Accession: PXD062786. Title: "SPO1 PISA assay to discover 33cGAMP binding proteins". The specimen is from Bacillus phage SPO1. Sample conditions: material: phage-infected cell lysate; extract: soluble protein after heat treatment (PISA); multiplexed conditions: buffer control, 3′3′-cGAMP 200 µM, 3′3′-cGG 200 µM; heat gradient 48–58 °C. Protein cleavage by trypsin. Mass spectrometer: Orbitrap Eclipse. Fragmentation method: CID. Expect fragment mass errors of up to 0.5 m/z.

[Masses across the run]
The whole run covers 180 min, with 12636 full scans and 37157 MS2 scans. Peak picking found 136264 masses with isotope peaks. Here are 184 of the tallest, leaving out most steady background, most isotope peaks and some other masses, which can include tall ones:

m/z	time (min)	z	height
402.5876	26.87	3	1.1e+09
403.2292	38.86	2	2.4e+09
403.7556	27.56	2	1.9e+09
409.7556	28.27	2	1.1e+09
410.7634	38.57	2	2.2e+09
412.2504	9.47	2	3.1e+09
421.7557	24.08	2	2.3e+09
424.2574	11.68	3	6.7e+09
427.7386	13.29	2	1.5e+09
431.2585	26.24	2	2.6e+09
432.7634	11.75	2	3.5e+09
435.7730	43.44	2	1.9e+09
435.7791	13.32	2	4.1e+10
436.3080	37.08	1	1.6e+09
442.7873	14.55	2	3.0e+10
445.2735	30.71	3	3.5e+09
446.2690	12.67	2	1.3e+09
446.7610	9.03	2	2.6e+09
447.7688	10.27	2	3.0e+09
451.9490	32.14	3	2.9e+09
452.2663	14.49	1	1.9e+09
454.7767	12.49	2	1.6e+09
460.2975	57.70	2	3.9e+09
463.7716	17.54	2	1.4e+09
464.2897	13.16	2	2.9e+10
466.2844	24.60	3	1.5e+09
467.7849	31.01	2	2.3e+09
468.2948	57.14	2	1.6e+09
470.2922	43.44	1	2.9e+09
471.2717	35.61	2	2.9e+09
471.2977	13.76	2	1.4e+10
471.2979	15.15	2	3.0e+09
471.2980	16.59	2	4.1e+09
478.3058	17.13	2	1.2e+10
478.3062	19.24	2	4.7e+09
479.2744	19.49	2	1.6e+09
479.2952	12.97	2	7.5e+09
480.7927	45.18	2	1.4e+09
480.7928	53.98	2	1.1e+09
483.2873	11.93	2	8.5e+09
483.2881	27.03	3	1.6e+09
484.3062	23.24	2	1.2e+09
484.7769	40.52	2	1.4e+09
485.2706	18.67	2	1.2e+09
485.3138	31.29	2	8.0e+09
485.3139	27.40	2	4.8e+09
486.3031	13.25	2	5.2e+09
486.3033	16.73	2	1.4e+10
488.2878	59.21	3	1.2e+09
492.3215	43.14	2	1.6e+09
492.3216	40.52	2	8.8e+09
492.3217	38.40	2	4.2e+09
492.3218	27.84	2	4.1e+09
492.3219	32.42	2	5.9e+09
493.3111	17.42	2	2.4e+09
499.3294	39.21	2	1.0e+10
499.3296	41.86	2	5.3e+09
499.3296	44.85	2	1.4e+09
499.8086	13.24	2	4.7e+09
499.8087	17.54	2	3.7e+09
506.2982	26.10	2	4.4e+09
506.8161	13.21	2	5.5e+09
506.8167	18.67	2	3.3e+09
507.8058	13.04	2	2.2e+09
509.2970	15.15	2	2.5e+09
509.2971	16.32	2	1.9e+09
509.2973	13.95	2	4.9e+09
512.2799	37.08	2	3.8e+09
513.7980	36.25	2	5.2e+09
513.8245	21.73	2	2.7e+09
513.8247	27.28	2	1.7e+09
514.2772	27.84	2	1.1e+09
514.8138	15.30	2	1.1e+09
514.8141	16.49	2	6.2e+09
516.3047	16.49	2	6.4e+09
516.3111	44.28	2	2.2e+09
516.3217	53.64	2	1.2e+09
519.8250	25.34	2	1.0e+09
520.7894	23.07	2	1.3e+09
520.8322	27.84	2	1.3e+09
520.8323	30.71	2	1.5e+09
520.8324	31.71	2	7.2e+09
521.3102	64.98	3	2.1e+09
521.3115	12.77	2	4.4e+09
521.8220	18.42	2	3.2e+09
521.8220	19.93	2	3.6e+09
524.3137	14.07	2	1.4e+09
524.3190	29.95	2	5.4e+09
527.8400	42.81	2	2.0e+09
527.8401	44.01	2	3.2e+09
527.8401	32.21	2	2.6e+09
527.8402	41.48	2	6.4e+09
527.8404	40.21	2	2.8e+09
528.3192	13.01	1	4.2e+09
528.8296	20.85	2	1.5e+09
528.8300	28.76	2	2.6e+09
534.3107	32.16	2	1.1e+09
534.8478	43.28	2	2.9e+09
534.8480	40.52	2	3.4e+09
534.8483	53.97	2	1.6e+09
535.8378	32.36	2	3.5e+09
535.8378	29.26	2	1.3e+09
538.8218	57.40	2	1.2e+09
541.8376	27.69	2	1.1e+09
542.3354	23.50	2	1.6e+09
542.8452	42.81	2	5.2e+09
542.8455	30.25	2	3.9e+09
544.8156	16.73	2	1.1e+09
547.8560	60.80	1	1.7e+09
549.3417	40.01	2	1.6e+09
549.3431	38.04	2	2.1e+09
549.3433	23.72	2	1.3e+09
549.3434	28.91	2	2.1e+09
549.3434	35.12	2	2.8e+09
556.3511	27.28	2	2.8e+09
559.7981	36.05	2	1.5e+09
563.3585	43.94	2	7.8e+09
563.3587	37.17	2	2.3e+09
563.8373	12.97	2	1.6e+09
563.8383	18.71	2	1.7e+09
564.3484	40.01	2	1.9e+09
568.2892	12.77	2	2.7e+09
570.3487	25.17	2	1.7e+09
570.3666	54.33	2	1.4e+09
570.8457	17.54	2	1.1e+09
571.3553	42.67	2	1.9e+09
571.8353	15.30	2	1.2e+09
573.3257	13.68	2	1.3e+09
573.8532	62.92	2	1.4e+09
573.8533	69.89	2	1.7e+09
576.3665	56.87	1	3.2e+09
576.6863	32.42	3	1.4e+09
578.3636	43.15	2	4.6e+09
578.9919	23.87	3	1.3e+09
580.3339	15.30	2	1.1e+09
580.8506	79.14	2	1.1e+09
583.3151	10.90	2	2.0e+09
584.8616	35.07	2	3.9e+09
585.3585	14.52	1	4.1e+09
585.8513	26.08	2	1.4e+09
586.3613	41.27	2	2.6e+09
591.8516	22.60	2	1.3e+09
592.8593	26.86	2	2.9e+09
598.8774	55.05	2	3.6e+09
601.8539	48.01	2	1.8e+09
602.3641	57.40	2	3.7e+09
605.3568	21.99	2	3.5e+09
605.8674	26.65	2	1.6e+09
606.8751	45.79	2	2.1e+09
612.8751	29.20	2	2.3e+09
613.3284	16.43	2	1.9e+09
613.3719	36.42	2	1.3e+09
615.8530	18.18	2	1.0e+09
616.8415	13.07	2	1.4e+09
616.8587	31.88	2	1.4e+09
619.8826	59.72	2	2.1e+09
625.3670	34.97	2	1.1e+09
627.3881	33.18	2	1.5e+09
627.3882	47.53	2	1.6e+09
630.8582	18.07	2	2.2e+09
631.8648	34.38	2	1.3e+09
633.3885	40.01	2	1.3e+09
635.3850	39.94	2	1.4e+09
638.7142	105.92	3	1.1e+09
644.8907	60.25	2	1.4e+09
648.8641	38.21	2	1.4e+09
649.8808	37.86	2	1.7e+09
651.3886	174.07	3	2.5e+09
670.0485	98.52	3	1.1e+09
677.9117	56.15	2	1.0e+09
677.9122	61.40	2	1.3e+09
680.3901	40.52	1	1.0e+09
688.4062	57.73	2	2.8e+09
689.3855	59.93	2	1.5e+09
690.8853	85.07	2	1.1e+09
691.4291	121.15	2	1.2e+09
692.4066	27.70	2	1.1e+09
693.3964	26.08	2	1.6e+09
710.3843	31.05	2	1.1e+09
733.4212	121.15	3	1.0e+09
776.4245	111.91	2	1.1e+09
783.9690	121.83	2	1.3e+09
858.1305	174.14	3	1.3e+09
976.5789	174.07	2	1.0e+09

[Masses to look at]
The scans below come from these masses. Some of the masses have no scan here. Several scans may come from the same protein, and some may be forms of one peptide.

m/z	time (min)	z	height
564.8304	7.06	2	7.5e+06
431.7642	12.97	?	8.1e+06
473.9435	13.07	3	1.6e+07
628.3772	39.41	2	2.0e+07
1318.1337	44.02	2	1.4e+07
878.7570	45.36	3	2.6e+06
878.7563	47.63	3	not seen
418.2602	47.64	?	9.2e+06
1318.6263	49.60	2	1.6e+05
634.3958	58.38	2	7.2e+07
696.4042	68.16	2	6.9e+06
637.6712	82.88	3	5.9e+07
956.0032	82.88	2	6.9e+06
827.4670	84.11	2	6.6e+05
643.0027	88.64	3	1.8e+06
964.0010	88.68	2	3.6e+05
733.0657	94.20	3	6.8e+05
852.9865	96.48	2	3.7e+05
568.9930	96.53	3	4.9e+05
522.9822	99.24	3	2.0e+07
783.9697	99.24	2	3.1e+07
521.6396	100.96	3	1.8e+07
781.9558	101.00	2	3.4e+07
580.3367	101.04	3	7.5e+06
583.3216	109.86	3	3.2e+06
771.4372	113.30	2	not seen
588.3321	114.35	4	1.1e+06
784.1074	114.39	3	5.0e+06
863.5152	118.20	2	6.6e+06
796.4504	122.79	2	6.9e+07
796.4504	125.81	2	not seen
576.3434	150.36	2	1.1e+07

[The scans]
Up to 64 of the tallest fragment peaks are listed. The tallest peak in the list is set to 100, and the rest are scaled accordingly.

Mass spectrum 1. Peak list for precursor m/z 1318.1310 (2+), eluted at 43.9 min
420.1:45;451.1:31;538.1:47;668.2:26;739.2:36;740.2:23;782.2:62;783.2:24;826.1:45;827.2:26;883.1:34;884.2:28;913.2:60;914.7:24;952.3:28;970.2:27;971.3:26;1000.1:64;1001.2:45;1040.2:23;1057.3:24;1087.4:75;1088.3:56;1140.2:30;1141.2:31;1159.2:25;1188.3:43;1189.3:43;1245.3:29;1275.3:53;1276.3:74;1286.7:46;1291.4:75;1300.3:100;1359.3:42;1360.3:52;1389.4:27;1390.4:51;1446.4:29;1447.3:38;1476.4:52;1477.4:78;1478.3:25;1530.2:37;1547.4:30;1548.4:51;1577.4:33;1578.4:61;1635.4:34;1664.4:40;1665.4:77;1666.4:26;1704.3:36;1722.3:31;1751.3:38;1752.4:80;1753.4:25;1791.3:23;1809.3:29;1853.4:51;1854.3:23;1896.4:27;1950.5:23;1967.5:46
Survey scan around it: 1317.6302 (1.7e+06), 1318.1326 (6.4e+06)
Candidates, best first: {"[+304.2071]-DTFNTSSTSNSTSSSSSNSK[+304.2071] picked at isotope +1": "tentative, 60%", "[+304.2071]-DTFNTSSTSNSTSSSSSN[+0.9840]SK[+304.2071]": "doubtful, 30%"}
The 1 Da shift has two readings: isotope or deamidation.
Fragment assignments (top candidate): 420.1 = b1 | 451.1 = y1 | 538.1 = y2 | 668.2 = b3 | 739.2 = y4 | 782.2 = b4 | 783.2 = b4 iso1 | 826.1 = y5 | 827.2 = y5 iso1 | 883.1 = b5 | 913.2 = y6 | 952.3 = b6-H2O | 970.2 = b6 | 1000.1 = y7 | 1001.2 = y7 iso1 | 1040.2 = b7-NH3 | 1057.3 = b7 | 1087.4 = y8 | 1088.3 = y8 iso1 | 1140.2 = b8-H2O | 1188.3 = y9 | 1245.3 = b9 | 1275.3 = y10 | 1359.3 = b10 | 1389.4 = y11 | 1446.4 = b11 | 1476.4 = y12 | 1547.4 = b12 | 1577.4 = y13 | 1664.4 = y14 | 1751.3 = y15

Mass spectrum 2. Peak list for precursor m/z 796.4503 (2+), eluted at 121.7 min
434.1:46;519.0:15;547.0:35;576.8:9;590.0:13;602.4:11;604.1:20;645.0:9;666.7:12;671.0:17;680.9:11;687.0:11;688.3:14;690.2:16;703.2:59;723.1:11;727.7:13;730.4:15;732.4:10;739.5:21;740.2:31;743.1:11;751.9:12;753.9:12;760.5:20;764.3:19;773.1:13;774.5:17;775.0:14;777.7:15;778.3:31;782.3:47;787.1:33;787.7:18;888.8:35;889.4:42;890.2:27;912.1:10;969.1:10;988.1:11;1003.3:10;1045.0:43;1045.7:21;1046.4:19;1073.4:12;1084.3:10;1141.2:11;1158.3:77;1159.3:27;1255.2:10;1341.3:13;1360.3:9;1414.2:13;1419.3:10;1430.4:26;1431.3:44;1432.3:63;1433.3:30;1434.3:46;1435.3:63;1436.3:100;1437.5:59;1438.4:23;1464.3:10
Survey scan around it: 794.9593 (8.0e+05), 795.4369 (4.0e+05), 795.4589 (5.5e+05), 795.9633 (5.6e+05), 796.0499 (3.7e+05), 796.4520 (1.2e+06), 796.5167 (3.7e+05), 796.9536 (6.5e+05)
Candidates, best first: {"[+304.2071]-EIGVGEIASISGR": "confident, 99%"}
Fragment assignments: 434.1 = b1 | 519.0 = y5 | 547.0 = b2 | 590.0 = y6 | 604.1 = b3 | 703.2 = y7 or b4 | 732.4 = a5 | 760.5 = b5 | 787.1 = p-H2O++ | 889.4 = y9 | 890.2 = y9 iso1 | 1073.4 = b8 | 1158.3 = y12 | 1159.3 = y12 iso1

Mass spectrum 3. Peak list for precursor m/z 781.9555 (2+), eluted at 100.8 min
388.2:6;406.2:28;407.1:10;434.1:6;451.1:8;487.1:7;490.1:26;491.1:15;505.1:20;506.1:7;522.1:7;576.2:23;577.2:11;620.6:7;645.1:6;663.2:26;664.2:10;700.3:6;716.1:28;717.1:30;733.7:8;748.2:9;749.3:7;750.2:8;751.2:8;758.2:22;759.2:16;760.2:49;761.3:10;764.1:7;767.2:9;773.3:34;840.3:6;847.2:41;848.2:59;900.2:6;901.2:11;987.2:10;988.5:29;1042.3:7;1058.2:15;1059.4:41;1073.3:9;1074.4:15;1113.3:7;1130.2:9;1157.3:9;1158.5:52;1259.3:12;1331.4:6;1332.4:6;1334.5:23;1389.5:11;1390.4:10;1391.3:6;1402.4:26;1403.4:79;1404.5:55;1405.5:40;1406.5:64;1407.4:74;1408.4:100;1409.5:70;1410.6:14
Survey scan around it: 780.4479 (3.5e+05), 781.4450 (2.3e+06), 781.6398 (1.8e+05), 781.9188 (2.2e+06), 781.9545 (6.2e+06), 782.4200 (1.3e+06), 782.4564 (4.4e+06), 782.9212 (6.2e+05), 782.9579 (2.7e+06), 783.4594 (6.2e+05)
Candidates, best first: {"[+304.2071]-TVASLAPETTIR": "confident, 98%"}
Fragment assignments: 406.2 = b1 | 407.1 = b1 iso1 | 487.1 = b2-H2O | 490.1 = y4 | 505.1 = b2 | 506.1 = b2 iso1 | 576.2 = b3 | 577.2 = b3 iso1 | 645.1 = b4-H2O | 663.2 = b4 | 664.2 = b4 iso1 | 716.1 = y6 | 758.2 = b5-H2O | 847.2 = b6 | 900.2 = y8 | 987.2 = y9 | 1058.2 = y10 | 1073.3 = b8 | 1157.3 = y11

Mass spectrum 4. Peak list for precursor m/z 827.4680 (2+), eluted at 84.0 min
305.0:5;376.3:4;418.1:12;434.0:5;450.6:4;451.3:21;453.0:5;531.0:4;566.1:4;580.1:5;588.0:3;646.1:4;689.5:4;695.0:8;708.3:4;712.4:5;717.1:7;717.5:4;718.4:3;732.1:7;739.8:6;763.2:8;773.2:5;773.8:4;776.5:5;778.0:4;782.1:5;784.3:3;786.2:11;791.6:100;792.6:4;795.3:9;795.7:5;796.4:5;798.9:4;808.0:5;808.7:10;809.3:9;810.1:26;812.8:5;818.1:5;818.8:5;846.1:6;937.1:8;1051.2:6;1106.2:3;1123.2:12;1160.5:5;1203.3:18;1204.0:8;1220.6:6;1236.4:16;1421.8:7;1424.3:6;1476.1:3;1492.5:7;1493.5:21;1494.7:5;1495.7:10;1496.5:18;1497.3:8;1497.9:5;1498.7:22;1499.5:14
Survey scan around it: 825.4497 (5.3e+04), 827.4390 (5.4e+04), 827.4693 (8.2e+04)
Candidates, best first: {"[+304.2071]-ILGEEGQGDK[+304.2071]": "confident, 99%"}
Fragment assignments: 418.1 = b1 | 434.0 = y1-NH3 | 451.3 = y1 | 531.0 = b2 | 566.1 = y2 | 588.0 = b3 | 717.1 = b4 | 846.1 = b5 | 937.1 = y6 | 1106.2 = y8-NH3 | 1123.2 = y8 | 1203.3 = b9 | 1236.4 = y9

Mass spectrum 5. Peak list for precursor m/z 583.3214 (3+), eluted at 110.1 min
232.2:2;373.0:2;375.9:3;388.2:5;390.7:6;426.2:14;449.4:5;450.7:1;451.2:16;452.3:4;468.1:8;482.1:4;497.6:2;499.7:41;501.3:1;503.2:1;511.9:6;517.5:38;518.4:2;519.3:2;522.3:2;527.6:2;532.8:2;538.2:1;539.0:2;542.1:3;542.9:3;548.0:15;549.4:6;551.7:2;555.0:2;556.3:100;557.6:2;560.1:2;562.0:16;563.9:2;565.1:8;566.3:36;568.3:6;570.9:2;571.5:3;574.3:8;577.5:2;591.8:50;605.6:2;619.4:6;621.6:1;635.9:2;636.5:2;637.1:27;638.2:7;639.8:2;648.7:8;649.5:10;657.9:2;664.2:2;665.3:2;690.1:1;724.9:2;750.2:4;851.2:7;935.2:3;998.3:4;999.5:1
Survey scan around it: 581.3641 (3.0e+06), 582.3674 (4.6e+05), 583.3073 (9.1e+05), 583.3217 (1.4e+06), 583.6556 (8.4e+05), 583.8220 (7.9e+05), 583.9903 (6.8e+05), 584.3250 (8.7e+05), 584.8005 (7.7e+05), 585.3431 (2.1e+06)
Candidates, best first: {"[+304.2071]-GEM[+15.9949]AAAFIADK[+304.2071]": "confident, 99%"}
Fragment assignments: 390.7 = b5++ | 426.2 = b6++ | 449.4 = y5++ | 451.2 = y1 | 452.3 = y1 iso1 | 499.7 = b7++ | 548.0 = y2-H2O or b8-NH3++ | 556.3 = b8++ | 566.3 = y2 | 591.8 = b9++ | 637.1 = y3 | 649.5 = b10++ | 750.2 = y4 | 851.2 = b6 | 998.3 = b7

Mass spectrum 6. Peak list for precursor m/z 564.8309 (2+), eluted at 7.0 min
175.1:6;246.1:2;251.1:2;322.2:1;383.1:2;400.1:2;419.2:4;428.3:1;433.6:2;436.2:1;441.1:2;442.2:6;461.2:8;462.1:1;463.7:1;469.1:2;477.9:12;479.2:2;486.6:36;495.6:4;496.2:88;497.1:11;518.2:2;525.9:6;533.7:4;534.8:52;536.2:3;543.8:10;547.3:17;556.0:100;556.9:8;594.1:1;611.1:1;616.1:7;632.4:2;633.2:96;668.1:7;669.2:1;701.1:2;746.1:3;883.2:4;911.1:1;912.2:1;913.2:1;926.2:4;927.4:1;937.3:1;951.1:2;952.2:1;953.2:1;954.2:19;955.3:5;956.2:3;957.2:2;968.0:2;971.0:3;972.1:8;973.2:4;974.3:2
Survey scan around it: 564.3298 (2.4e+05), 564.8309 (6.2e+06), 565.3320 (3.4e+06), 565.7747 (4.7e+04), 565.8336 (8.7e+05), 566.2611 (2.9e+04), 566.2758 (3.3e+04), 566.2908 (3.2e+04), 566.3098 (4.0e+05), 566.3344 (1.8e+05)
Candidates, best first: {"[+304.2071]-RGDLHAR": "confident, 99%"}
Fragment assignments: 175.1 = y1 | 383.1 = y3 | 461.2 = b1 | 462.1 = b1 iso1 | 477.9 = b6++ | 479.2 = y4-NH3 | 496.2 = y4 | 497.1 = y4 iso1 | 556.0 = p-H2O++ | 616.1 = b3-NH3 | 633.2 = b3 | 668.1 = y6 | 669.2 = y6 iso1 | 883.2 = b5 | 954.2 = b6 | 955.3 = b6 iso1

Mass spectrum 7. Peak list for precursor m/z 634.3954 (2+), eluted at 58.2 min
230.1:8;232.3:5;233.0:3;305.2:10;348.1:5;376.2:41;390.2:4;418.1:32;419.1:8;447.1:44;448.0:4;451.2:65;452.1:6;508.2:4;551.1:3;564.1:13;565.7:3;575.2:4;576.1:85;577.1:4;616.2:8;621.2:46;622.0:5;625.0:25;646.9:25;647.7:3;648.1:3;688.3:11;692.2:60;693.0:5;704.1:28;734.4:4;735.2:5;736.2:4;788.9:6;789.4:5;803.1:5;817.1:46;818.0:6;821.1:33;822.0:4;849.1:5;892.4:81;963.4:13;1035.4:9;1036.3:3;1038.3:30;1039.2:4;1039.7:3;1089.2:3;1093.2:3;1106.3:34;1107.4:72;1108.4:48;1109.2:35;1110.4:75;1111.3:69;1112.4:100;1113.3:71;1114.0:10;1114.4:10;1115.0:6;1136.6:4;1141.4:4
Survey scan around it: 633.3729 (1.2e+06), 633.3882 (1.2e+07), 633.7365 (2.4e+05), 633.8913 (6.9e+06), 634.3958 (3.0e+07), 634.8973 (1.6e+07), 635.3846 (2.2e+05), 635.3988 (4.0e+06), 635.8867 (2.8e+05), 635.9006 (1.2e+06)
Candidates, best first: {"[+304.2071]-AAEAGLK[+304.2071]": "confident, 99%"}
Fragment assignments: 348.1 = a1 | 376.2 = b1 | 447.1 = b2 | 448.0 = b2 iso1 | 451.2 = y1 | 452.1 = y1 iso1 | 564.1 = y2 | 576.1 = b3 | 577.1 = b3 iso1 | 621.2 = y3 | 625.0 = p-H2O++ | 646.9 = b4 | 692.2 = y4 | 704.1 = b5 | 803.1 = y5-H2O | 817.1 = b6 | 818.0 = b6 iso1 | 821.1 = y5 | 822.0 = y5 iso1 | 892.4 = y6

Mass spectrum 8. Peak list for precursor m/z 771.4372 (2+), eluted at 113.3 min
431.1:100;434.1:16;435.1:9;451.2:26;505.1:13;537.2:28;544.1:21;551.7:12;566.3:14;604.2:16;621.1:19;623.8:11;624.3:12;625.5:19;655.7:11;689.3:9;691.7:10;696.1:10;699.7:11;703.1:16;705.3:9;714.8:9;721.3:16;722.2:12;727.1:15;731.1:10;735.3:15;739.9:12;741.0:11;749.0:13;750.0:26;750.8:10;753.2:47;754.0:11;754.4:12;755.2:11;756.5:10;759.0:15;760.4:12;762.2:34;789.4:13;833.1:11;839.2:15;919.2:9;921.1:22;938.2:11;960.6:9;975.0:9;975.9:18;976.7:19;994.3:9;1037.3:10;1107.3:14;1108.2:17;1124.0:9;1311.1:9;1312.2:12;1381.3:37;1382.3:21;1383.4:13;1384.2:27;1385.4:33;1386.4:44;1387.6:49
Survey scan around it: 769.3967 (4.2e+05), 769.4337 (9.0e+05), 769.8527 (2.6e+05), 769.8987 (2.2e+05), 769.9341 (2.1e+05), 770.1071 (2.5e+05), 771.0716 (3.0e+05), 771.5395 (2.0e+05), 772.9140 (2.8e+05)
Candidates, best first: {"[+304.2071]-EAVVYQIYPR": "fairly confident, 90%"}
Fragment assignments: 434.1 = b1 | 505.1 = b2 | 604.2 = b3 | 703.1 = b4 | 762.2 = p-H2O++ | 839.2 = y6 | 938.2 = y7 | 994.3 = b6 | 1037.3 = y8 | 1107.3 = b7 | 1108.2 = y9

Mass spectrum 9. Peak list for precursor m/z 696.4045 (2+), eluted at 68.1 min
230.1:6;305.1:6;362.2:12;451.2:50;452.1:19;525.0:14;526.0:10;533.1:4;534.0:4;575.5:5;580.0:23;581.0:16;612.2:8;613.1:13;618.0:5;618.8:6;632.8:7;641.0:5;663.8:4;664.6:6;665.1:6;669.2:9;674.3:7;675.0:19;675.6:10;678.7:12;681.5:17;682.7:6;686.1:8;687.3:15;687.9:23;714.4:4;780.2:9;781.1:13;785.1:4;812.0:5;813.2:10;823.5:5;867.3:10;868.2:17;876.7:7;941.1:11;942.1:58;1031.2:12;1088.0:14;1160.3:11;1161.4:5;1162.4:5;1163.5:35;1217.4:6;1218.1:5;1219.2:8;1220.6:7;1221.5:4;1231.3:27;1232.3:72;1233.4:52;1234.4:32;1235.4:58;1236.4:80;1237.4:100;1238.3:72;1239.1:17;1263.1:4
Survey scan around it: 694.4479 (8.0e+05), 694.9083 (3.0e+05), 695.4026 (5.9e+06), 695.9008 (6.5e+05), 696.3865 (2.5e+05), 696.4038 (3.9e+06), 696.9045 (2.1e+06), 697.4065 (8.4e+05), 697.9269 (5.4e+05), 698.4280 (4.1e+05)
Candidates, best first: {"[+304.2071]-GYSSLEK[+304.2071]": "fairly confident, 90%"}
Fragment assignments: 362.2 = b1 | 451.2 = y1 | 452.1 = y1 iso1 | 525.0 = b2 | 580.0 = y2 | 612.2 = b3 | 687.3 = p-H2O++ | 780.2 = y4 | 867.3 = y5 | 941.1 = b6

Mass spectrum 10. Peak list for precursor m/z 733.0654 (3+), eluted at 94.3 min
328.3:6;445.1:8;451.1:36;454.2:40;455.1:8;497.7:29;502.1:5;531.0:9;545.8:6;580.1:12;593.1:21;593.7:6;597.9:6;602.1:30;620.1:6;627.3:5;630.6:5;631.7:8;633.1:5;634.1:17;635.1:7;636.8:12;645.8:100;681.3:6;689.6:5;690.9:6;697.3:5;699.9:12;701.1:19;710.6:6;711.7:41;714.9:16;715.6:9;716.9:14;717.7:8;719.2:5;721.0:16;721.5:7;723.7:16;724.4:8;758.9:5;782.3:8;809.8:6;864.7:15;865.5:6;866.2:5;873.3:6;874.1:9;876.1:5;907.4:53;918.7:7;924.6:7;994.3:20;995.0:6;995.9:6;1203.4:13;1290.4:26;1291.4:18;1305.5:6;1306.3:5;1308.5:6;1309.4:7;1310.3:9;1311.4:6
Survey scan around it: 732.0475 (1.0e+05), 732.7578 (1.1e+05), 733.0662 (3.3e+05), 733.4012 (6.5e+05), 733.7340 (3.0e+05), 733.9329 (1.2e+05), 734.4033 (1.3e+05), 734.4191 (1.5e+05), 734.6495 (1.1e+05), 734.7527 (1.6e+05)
Candidates, best first: unassigned

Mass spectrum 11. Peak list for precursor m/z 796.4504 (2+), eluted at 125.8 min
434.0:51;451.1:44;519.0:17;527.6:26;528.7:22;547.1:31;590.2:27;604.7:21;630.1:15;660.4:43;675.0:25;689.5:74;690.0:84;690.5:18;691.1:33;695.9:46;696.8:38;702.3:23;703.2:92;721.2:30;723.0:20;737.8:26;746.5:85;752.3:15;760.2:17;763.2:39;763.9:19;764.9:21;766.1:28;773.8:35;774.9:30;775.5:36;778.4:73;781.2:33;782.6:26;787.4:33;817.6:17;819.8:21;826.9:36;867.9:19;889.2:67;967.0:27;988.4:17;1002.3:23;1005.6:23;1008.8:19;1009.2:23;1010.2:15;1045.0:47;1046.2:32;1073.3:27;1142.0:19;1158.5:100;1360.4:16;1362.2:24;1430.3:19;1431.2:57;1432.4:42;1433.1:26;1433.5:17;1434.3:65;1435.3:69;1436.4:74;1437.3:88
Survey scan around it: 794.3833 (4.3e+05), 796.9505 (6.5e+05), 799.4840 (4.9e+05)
The same precursor as scan 2, but 4 min later. Recurring here: that scan's b1, b2, b5, b8, y5, y6, y9 and y12.
Candidates, best first: {"[+304.2071]-EIGVGEIASISGR": "confident, 99%"}
Fragment assignments: 434.0 = b1 | 519.0 = y5 | 547.1 = b2 | 590.2 = y6 | 703.2 = y7 or b4 | 760.2 = b5 | 787.4 = p-H2O++ | 889.2 = y9 | 988.4 = y10 | 1002.3 = b7 | 1073.3 = b8 | 1158.5 = y12 | 1360.4 = b11

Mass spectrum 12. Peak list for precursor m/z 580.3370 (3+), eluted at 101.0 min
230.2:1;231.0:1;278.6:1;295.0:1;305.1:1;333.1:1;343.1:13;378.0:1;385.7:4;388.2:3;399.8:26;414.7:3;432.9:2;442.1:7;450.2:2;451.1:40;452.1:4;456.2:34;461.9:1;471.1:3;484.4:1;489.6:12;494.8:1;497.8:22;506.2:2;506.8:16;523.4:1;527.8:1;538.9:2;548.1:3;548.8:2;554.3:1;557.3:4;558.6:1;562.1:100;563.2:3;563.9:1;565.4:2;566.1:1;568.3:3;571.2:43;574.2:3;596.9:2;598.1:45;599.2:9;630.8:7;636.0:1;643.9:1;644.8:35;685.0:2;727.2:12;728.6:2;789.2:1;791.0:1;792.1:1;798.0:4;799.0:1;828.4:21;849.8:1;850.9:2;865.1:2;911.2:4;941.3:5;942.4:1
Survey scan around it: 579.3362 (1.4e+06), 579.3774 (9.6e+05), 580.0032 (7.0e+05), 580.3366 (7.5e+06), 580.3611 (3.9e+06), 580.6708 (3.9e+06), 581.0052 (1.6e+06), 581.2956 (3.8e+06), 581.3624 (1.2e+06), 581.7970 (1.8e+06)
Candidates, best first: {"[+304.2071]-HNEIITEFK[+304.2071]": "confident, 99%"}
Fragment assignments: 343.1 = b3++ | 399.8 = b4++ | 414.7 = y4++ | 442.1 = b1 | 451.1 = y1 | 452.1 = y1 iso1 | 456.2 = b5++ | 471.1 = y5++ | 497.8 = b6-H2O++ | 506.8 = b6++ | 562.1 = b7-H2O++ | 571.2 = b7++ | 574.2 = p-H2O+++ | 598.1 = y2 | 599.2 = y2 iso1 | 644.8 = b8++ | 727.2 = y3 | 828.4 = y4 | 911.2 = b5 | 941.3 = y5 | 942.4 = y5 iso1

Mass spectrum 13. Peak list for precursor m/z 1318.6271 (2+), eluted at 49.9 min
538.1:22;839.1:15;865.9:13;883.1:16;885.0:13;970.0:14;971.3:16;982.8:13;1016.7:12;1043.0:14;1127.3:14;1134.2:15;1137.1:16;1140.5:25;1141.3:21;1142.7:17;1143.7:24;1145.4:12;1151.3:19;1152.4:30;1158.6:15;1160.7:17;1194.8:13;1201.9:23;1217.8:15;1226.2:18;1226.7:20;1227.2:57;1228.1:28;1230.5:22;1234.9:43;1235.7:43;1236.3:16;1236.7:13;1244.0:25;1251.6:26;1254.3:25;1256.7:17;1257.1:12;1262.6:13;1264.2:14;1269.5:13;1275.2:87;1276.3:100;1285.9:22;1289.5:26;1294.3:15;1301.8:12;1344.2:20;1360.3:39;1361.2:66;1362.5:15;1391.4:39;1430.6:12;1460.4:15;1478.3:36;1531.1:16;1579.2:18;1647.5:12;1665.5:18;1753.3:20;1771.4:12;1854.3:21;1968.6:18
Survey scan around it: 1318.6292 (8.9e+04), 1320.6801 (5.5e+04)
Candidates, best first: unknown

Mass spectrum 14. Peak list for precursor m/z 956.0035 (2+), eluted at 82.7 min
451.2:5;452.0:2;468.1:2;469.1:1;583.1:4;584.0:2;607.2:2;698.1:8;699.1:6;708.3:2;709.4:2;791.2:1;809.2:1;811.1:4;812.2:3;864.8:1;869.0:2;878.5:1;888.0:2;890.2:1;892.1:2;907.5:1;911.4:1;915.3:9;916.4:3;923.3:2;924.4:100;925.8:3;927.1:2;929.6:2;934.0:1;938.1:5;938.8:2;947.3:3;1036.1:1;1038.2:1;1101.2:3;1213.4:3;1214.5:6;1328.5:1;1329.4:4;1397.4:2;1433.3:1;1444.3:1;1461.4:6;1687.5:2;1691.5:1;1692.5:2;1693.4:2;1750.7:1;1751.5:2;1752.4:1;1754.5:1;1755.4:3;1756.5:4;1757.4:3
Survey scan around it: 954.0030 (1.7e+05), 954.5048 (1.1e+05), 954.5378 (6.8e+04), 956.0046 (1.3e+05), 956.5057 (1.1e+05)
Candidates, best first: {"[+304.2071]-YDDIGTSM[+15.9949]TGVK[+304.2071]": "confident, 99%"}
Fragment assignments: 451.2 = y1 | 468.1 = b1 | 583.1 = b2 | 584.0 = b2 iso1 | 607.2 = y3 | 698.1 = b3 | 708.3 = y4 | 811.1 = b4 | 924.4 = y6-H2O | 1213.4 = y9

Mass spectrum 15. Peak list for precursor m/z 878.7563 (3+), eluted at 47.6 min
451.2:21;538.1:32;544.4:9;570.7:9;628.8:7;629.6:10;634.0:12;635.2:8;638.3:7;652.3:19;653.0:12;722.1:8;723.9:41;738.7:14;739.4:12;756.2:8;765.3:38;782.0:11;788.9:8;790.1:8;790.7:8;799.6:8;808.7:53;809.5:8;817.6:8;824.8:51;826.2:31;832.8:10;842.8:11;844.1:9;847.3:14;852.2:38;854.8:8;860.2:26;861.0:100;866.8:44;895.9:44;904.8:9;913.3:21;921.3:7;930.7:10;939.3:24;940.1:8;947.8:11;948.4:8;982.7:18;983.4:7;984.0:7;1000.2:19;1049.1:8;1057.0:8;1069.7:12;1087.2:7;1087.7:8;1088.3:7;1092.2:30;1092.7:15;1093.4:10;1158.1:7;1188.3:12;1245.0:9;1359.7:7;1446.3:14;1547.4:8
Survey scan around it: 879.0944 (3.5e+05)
Candidates, best first: {"[+304.2071]-DTFNTSSTSNSTSSSSSNSK[+304.2071]": "confident, 99%"}
Fragment assignments: 451.2 = y1 | 538.1 = y2 | 544.4 = y8++ | 638.3 = y10++ | 652.3 = y3 | 722.1 = y4-NH3 | 723.9 = b11++ | 738.7 = y12++ | 739.4 = y4 | 765.3 = b12-H2O++ | 782.0 = b4 | 808.7 = b13-H2O++ | 817.6 = b13++ | 826.2 = y5 | 832.8 = y14++ | 852.2 = b14-H2O++ | 861.0 = b14++ | 895.9 = b15-H2O++ | 904.8 = b15++ | 913.3 = y6 | 939.3 = b16-H2O++ | 948.4 = b16++ | 982.7 = b17-H2O++ | 984.0 = y17++ | 1000.2 = y7 | 1087.2 = y8 | 1092.2 = b19++ | 1158.1 = b8 | 1188.3 = y9 | 1446.3 = b11 | 1547.4 = b12

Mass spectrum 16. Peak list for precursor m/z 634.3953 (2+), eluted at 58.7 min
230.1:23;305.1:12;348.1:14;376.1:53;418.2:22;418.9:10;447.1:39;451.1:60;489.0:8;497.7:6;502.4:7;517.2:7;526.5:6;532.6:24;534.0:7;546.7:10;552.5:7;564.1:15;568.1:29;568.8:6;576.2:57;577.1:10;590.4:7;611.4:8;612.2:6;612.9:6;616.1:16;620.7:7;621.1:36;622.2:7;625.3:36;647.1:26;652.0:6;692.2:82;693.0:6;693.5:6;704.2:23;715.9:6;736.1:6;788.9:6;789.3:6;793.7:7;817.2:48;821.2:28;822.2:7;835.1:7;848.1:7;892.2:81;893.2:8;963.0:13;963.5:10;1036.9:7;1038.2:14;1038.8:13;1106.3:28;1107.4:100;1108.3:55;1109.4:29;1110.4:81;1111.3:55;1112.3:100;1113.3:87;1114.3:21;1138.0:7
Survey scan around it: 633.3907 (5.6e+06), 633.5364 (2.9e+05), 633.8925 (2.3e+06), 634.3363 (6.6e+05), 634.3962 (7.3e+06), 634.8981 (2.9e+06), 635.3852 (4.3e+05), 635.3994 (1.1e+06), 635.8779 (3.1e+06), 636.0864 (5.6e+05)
The same precursor as scan 7. The peaks in common include that scan's b5, b6, y1, y2, y3, y4, y5 and y6.
Candidates, best first: {"[+304.2071]-AAEAGLK[+304.2071]": "confident, 99%"}
Fragment assignments: 348.1 = a1 | 376.1 = b1 | 418.9 = a2 | 447.1 = b2 | 451.1 = y1 | 564.1 = y2 | 576.2 = b3 | 577.1 = b3 iso1 | 621.1 = y3 | 622.2 = y3 iso1 | 625.3 = p-H2O++ | 647.1 = b4 | 692.2 = y4 | 693.0 = y4 iso1 | 704.2 = b5 | 789.3 = a6 | 817.2 = b6 | 821.2 = y5 | 822.2 = y5 iso1 | 892.2 = y6 | 893.2 = y6 iso1

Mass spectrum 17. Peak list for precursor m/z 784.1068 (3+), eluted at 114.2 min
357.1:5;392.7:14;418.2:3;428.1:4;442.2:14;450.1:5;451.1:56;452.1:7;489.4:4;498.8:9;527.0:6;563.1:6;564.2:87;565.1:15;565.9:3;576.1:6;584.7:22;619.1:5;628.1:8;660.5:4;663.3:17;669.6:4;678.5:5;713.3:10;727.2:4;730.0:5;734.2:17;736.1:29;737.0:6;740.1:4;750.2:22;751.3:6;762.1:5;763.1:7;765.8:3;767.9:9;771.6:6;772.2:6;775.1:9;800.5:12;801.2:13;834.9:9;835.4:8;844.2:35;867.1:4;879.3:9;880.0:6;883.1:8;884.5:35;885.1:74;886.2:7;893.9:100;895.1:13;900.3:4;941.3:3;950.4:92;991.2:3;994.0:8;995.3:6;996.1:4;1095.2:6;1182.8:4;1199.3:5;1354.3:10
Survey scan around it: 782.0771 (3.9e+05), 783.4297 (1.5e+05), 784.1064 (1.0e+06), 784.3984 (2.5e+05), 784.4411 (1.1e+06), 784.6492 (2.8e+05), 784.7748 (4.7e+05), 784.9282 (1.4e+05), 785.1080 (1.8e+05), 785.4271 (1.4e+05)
Candidates, best first: {"[+304.2071]-IASHAVIGDSTDESVLK[+304.2071]": "confident, 99%"}
Fragment assignments: 357.1 = b4++ | 392.7 = b5++ | 442.2 = b6++ | 451.1 = y1 | 452.1 = y1 iso1 | 498.8 = b7++ | 564.2 = y2 | 565.1 = y2 iso1 | 576.1 = b3 | 584.7 = b9++ | 619.1 = b10-H2O++ | 628.1 = b10++ | 663.3 = y3 | 713.3 = b4 | 727.2 = b12-H2O++ | 734.2 = y11++ | 736.1 = b12++ | 750.2 = y4 | 751.3 = y4 iso1 | 801.2 = b13++ | 844.2 = b14++ | 879.3 = y5 | 893.9 = b15++ | 941.3 = b16-H2O++ | 950.4 = b16++

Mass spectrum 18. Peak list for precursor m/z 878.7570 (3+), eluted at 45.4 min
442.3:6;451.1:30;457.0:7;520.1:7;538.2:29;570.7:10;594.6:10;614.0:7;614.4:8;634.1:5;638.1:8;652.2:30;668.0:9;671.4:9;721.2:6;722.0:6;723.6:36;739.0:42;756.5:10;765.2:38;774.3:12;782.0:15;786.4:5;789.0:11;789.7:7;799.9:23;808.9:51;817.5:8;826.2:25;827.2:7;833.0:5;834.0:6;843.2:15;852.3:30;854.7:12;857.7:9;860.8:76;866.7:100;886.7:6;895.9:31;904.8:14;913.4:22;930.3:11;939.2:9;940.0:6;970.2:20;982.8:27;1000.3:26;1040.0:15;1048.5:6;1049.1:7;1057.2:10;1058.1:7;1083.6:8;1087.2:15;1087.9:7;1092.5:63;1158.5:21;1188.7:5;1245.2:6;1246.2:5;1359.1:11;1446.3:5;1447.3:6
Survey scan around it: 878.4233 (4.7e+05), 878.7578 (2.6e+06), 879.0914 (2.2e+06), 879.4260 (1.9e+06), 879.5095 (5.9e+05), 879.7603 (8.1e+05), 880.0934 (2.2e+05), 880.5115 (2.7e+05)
The same precursor as scan 15, but 2 min earlier. The peaks in common include that scan's y3, y4, y5, y6, y7, y8, y10++ and y14++.
Candidates, best first: {"[+304.2071]-DTFNTSSTSNSTSSSSSNSK[+304.2071]": "confident, 99%"}
Fragment assignments: 451.1 = y1 | 457.0 = y6++ | 520.1 = y2-H2O | 538.2 = y2 | 594.6 = y9++ | 634.1 = y3-H2O | 638.1 = y10++ | 652.2 = y3 | 668.0 = b3 | 721.2 = y4-H2O | 723.6 = b11++ | 739.0 = y4 | 765.2 = b12-H2O++ or b4-NH3 | 774.3 = b12++ | 782.0 = b4 | 789.0 = y13++ | 808.9 = b13-H2O++ | 817.5 = b13++ | 826.2 = y5 | 827.2 = y5 iso1 | 833.0 = y14++ | 852.3 = b14-H2O++ | 895.9 = b15-H2O++ | 904.8 = b15++ | 913.4 = y6 | 939.2 = b16-H2O++ | 970.2 = b6 | 982.8 = b17-H2O++ | 1000.3 = y7 | 1040.0 = b18-H2O++ | 1057.2 = b7 or y18++ | 1087.2 = y8 | 1092.5 = b19++ | 1158.5 = b8 | 1245.2 = b9 | 1246.2 = b9 iso1 | 1446.3 = b11

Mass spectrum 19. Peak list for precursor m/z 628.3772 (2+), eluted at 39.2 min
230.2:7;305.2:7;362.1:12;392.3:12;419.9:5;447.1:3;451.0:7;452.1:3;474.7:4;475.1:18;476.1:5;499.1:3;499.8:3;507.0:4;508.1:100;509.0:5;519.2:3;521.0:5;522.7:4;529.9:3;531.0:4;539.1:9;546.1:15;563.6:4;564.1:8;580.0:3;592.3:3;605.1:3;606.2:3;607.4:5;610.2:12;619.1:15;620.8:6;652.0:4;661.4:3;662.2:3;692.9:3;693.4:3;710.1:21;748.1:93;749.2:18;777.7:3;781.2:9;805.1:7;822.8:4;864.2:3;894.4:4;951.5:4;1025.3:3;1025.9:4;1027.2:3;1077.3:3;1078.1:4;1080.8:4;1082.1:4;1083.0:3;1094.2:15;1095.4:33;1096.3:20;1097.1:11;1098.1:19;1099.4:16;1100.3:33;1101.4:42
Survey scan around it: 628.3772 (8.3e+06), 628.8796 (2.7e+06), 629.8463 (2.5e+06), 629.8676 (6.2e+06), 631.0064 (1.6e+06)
Candidates, best first: no peptide assigned

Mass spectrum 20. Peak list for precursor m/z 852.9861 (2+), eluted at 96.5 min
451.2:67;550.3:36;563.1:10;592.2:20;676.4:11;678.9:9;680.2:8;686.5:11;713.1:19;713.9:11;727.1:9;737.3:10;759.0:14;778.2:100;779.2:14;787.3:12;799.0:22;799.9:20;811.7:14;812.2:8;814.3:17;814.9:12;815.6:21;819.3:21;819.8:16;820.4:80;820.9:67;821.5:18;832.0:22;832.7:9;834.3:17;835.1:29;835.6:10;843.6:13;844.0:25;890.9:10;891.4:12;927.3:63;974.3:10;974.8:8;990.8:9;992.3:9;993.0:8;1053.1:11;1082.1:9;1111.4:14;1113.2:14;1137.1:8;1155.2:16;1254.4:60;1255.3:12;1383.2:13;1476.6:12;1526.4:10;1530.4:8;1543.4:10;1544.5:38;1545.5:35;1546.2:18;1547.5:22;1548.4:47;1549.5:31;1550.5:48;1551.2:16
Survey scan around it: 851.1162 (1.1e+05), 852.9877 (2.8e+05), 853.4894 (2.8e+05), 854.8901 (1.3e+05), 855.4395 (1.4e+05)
Candidates, best first: {"[+304.2071]-TGEADLTYVK[+304.2071]": "confident, 99%"}
Fragment assignments: 451.2 = y1 | 550.3 = y2 | 592.2 = b3 | 713.1 = y3 | 778.2 = b5 | 779.2 = b5 iso1 | 814.3 = y4 | 844.0 = p-H2O++ | 891.4 = b6 | 927.3 = y5 | 974.3 = b7-H2O | 992.3 = b7 | 1254.4 = b9 | 1255.3 = b9 iso1

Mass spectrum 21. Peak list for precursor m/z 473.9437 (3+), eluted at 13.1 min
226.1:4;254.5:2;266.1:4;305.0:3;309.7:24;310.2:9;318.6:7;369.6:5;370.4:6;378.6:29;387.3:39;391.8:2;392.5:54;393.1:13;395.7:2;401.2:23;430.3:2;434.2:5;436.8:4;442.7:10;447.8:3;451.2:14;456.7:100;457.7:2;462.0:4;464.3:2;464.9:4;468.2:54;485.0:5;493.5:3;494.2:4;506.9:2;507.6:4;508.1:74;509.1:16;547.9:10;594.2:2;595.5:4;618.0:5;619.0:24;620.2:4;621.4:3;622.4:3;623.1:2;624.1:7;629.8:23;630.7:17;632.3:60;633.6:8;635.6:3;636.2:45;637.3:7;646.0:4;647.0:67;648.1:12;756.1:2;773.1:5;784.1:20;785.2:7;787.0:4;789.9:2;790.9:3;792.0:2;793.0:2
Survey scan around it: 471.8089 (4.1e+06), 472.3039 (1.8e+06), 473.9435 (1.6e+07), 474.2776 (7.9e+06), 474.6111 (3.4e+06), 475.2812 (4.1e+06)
Candidates, best first: {"[+304.2071]-ENVHQGK[+304.2071]": "confident, 99%"}
Fragment assignments: 387.3 = y4++ | 392.5 = b4++ | 451.2 = y1 | 456.7 = b5++ | 468.2 = p-H2O+++ | 508.1 = y2 | 509.1 = y2 iso1 | 547.9 = b2 | 636.2 = y3 | 637.3 = y3 iso1 | 647.0 = b3 | 648.1 = b3 iso1 | 773.1 = y4 | 784.1 = b4 | 785.2 = b4 iso1

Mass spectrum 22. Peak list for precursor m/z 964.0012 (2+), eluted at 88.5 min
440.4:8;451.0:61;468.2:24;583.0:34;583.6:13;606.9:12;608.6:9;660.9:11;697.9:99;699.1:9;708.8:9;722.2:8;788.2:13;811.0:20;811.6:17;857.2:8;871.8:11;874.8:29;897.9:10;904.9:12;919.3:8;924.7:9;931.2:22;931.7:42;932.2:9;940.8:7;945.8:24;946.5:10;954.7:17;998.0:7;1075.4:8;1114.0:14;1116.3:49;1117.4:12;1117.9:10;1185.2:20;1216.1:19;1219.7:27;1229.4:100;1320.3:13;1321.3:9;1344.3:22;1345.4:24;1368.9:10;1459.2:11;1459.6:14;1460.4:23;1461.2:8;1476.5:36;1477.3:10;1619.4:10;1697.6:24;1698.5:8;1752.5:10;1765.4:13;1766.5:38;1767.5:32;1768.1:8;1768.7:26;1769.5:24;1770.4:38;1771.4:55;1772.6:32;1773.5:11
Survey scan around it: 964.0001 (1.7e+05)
Relative to scan 14, the neutral mass is about 16.00 Da heavier. Shared peaks include scan 14's b1, b2, b3, b4, y1 and y3. Moved by the same mass: that scan's y9 to 1229.4.
Candidates, best first: {"[+304.2071]-YDDIGTSM[+31.9898]TGVK[+304.2071]": "fairly confident, 90%"}
Fragment assignments: 451.0 = y1 | 468.2 = b1 | 583.0 = b2 | 606.9 = y3 | 697.9 = b3 | 699.1 = b3 iso1 | 811.0 = b4 | 954.7 = p-H2O++ | 1116.3 = y8 | 1117.4 = y8 iso1 | 1229.4 = y9 | 1320.3 = b9 | 1321.3 = b9 iso1 | 1344.3 = y10 | 1459.6 = y11 | 1476.5 = b11 | 1477.3 = b11 iso1

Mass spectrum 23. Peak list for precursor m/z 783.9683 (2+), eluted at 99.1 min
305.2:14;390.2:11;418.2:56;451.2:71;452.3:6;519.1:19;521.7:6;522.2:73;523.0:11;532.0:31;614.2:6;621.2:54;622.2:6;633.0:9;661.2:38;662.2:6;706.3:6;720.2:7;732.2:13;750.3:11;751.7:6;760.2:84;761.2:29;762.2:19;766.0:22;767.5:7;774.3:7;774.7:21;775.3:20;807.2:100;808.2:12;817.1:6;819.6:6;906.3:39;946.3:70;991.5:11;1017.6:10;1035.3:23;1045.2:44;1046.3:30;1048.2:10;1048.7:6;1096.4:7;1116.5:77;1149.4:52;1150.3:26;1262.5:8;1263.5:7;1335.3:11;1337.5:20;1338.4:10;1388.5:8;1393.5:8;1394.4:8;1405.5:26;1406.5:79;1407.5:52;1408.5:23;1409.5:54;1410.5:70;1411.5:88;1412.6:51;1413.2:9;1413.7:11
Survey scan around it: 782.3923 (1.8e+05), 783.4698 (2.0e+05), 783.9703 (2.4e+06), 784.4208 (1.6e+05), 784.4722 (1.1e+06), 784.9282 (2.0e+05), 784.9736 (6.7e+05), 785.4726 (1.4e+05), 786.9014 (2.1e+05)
Candidates, best first: {"[+304.2071]-LNEVGEVAK[+304.2071]": "confident, 99%"}
Fragment assignments: 390.2 = a1 | 418.2 = b1 | 451.2 = y1 | 452.3 = y1 iso1 | 522.2 = y2 | 523.0 = y2 iso1 | 532.0 = b2 | 621.2 = y3 | 622.2 = y3 iso1 | 633.0 = a3 | 661.2 = b3 | 662.2 = b3 iso1 | 732.2 = y4-H2O or a4 | 750.3 = y4 | 760.2 = b4 | 761.2 = b4 iso1 | 774.7 = p-H2O++ | 807.2 = y5 | 808.2 = y5 iso1 | 817.1 = b5 | 906.3 = y6 | 946.3 = b6 | 1035.3 = y7 | 1116.5 = b8 | 1149.4 = y8 | 1150.3 = y8 iso1

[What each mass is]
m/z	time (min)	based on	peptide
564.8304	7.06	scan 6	[+304.2071]-RGDLHAR
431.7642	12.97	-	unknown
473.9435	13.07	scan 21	[+304.2071]-ENVHQGK[+304.2071]
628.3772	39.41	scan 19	unknown
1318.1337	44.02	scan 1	[+304.2071]-DTFNTSSTSNSTSSSSSNSK[+304.2071] picked at isotope +1 (uncertain)
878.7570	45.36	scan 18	[+304.2071]-DTFNTSSTSNSTSSSSSNSK[+304.2071]
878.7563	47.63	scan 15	[+304.2071]-DTFNTSSTSNSTSSSSSNSK[+304.2071]
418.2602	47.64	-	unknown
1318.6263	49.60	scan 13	unknown
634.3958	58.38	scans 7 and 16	[+304.2071]-AAEAGLK[+304.2071]
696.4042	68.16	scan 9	[+304.2071]-GYSSLEK[+304.2071]
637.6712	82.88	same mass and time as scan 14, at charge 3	[+304.2071]-YDDIGTSM[+15.9949]TGVK[+304.2071]
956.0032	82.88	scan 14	[+304.2071]-YDDIGTSM[+15.9949]TGVK[+304.2071]
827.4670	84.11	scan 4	[+304.2071]-ILGEEGQGDK[+304.2071]
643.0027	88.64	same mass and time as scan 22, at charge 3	[+304.2071]-YDDIGTSM[+31.9898]TGVK[+304.2071]
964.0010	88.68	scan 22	[+304.2071]-YDDIGTSM[+31.9898]TGVK[+304.2071]
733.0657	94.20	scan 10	unknown
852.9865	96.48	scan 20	[+304.2071]-TGEADLTYVK[+304.2071]
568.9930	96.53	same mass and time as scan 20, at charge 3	[+304.2071]-TGEADLTYVK[+304.2071]
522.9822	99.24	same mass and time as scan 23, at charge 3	[+304.2071]-LNEVGEVAK[+304.2071]
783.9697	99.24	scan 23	[+304.2071]-LNEVGEVAK[+304.2071]
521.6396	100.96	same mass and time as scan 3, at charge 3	[+304.2071]-TVASLAPETTIR
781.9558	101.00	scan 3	[+304.2071]-TVASLAPETTIR
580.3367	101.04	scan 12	[+304.2071]-HNEIITEFK[+304.2071]
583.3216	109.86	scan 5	[+304.2071]-GEM[+15.9949]AAAFIADK[+304.2071]
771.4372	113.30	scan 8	[+304.2071]-EAVVYQIYPR
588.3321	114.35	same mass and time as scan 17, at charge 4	[+304.2071]-IASHAVIGDSTDESVLK[+304.2071]
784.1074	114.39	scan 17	[+304.2071]-IASHAVIGDSTDESVLK[+304.2071]
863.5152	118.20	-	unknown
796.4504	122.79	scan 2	[+304.2071]-EIGVGEIASISGR
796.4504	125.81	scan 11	[+304.2071]-EIGVGEIASISGR
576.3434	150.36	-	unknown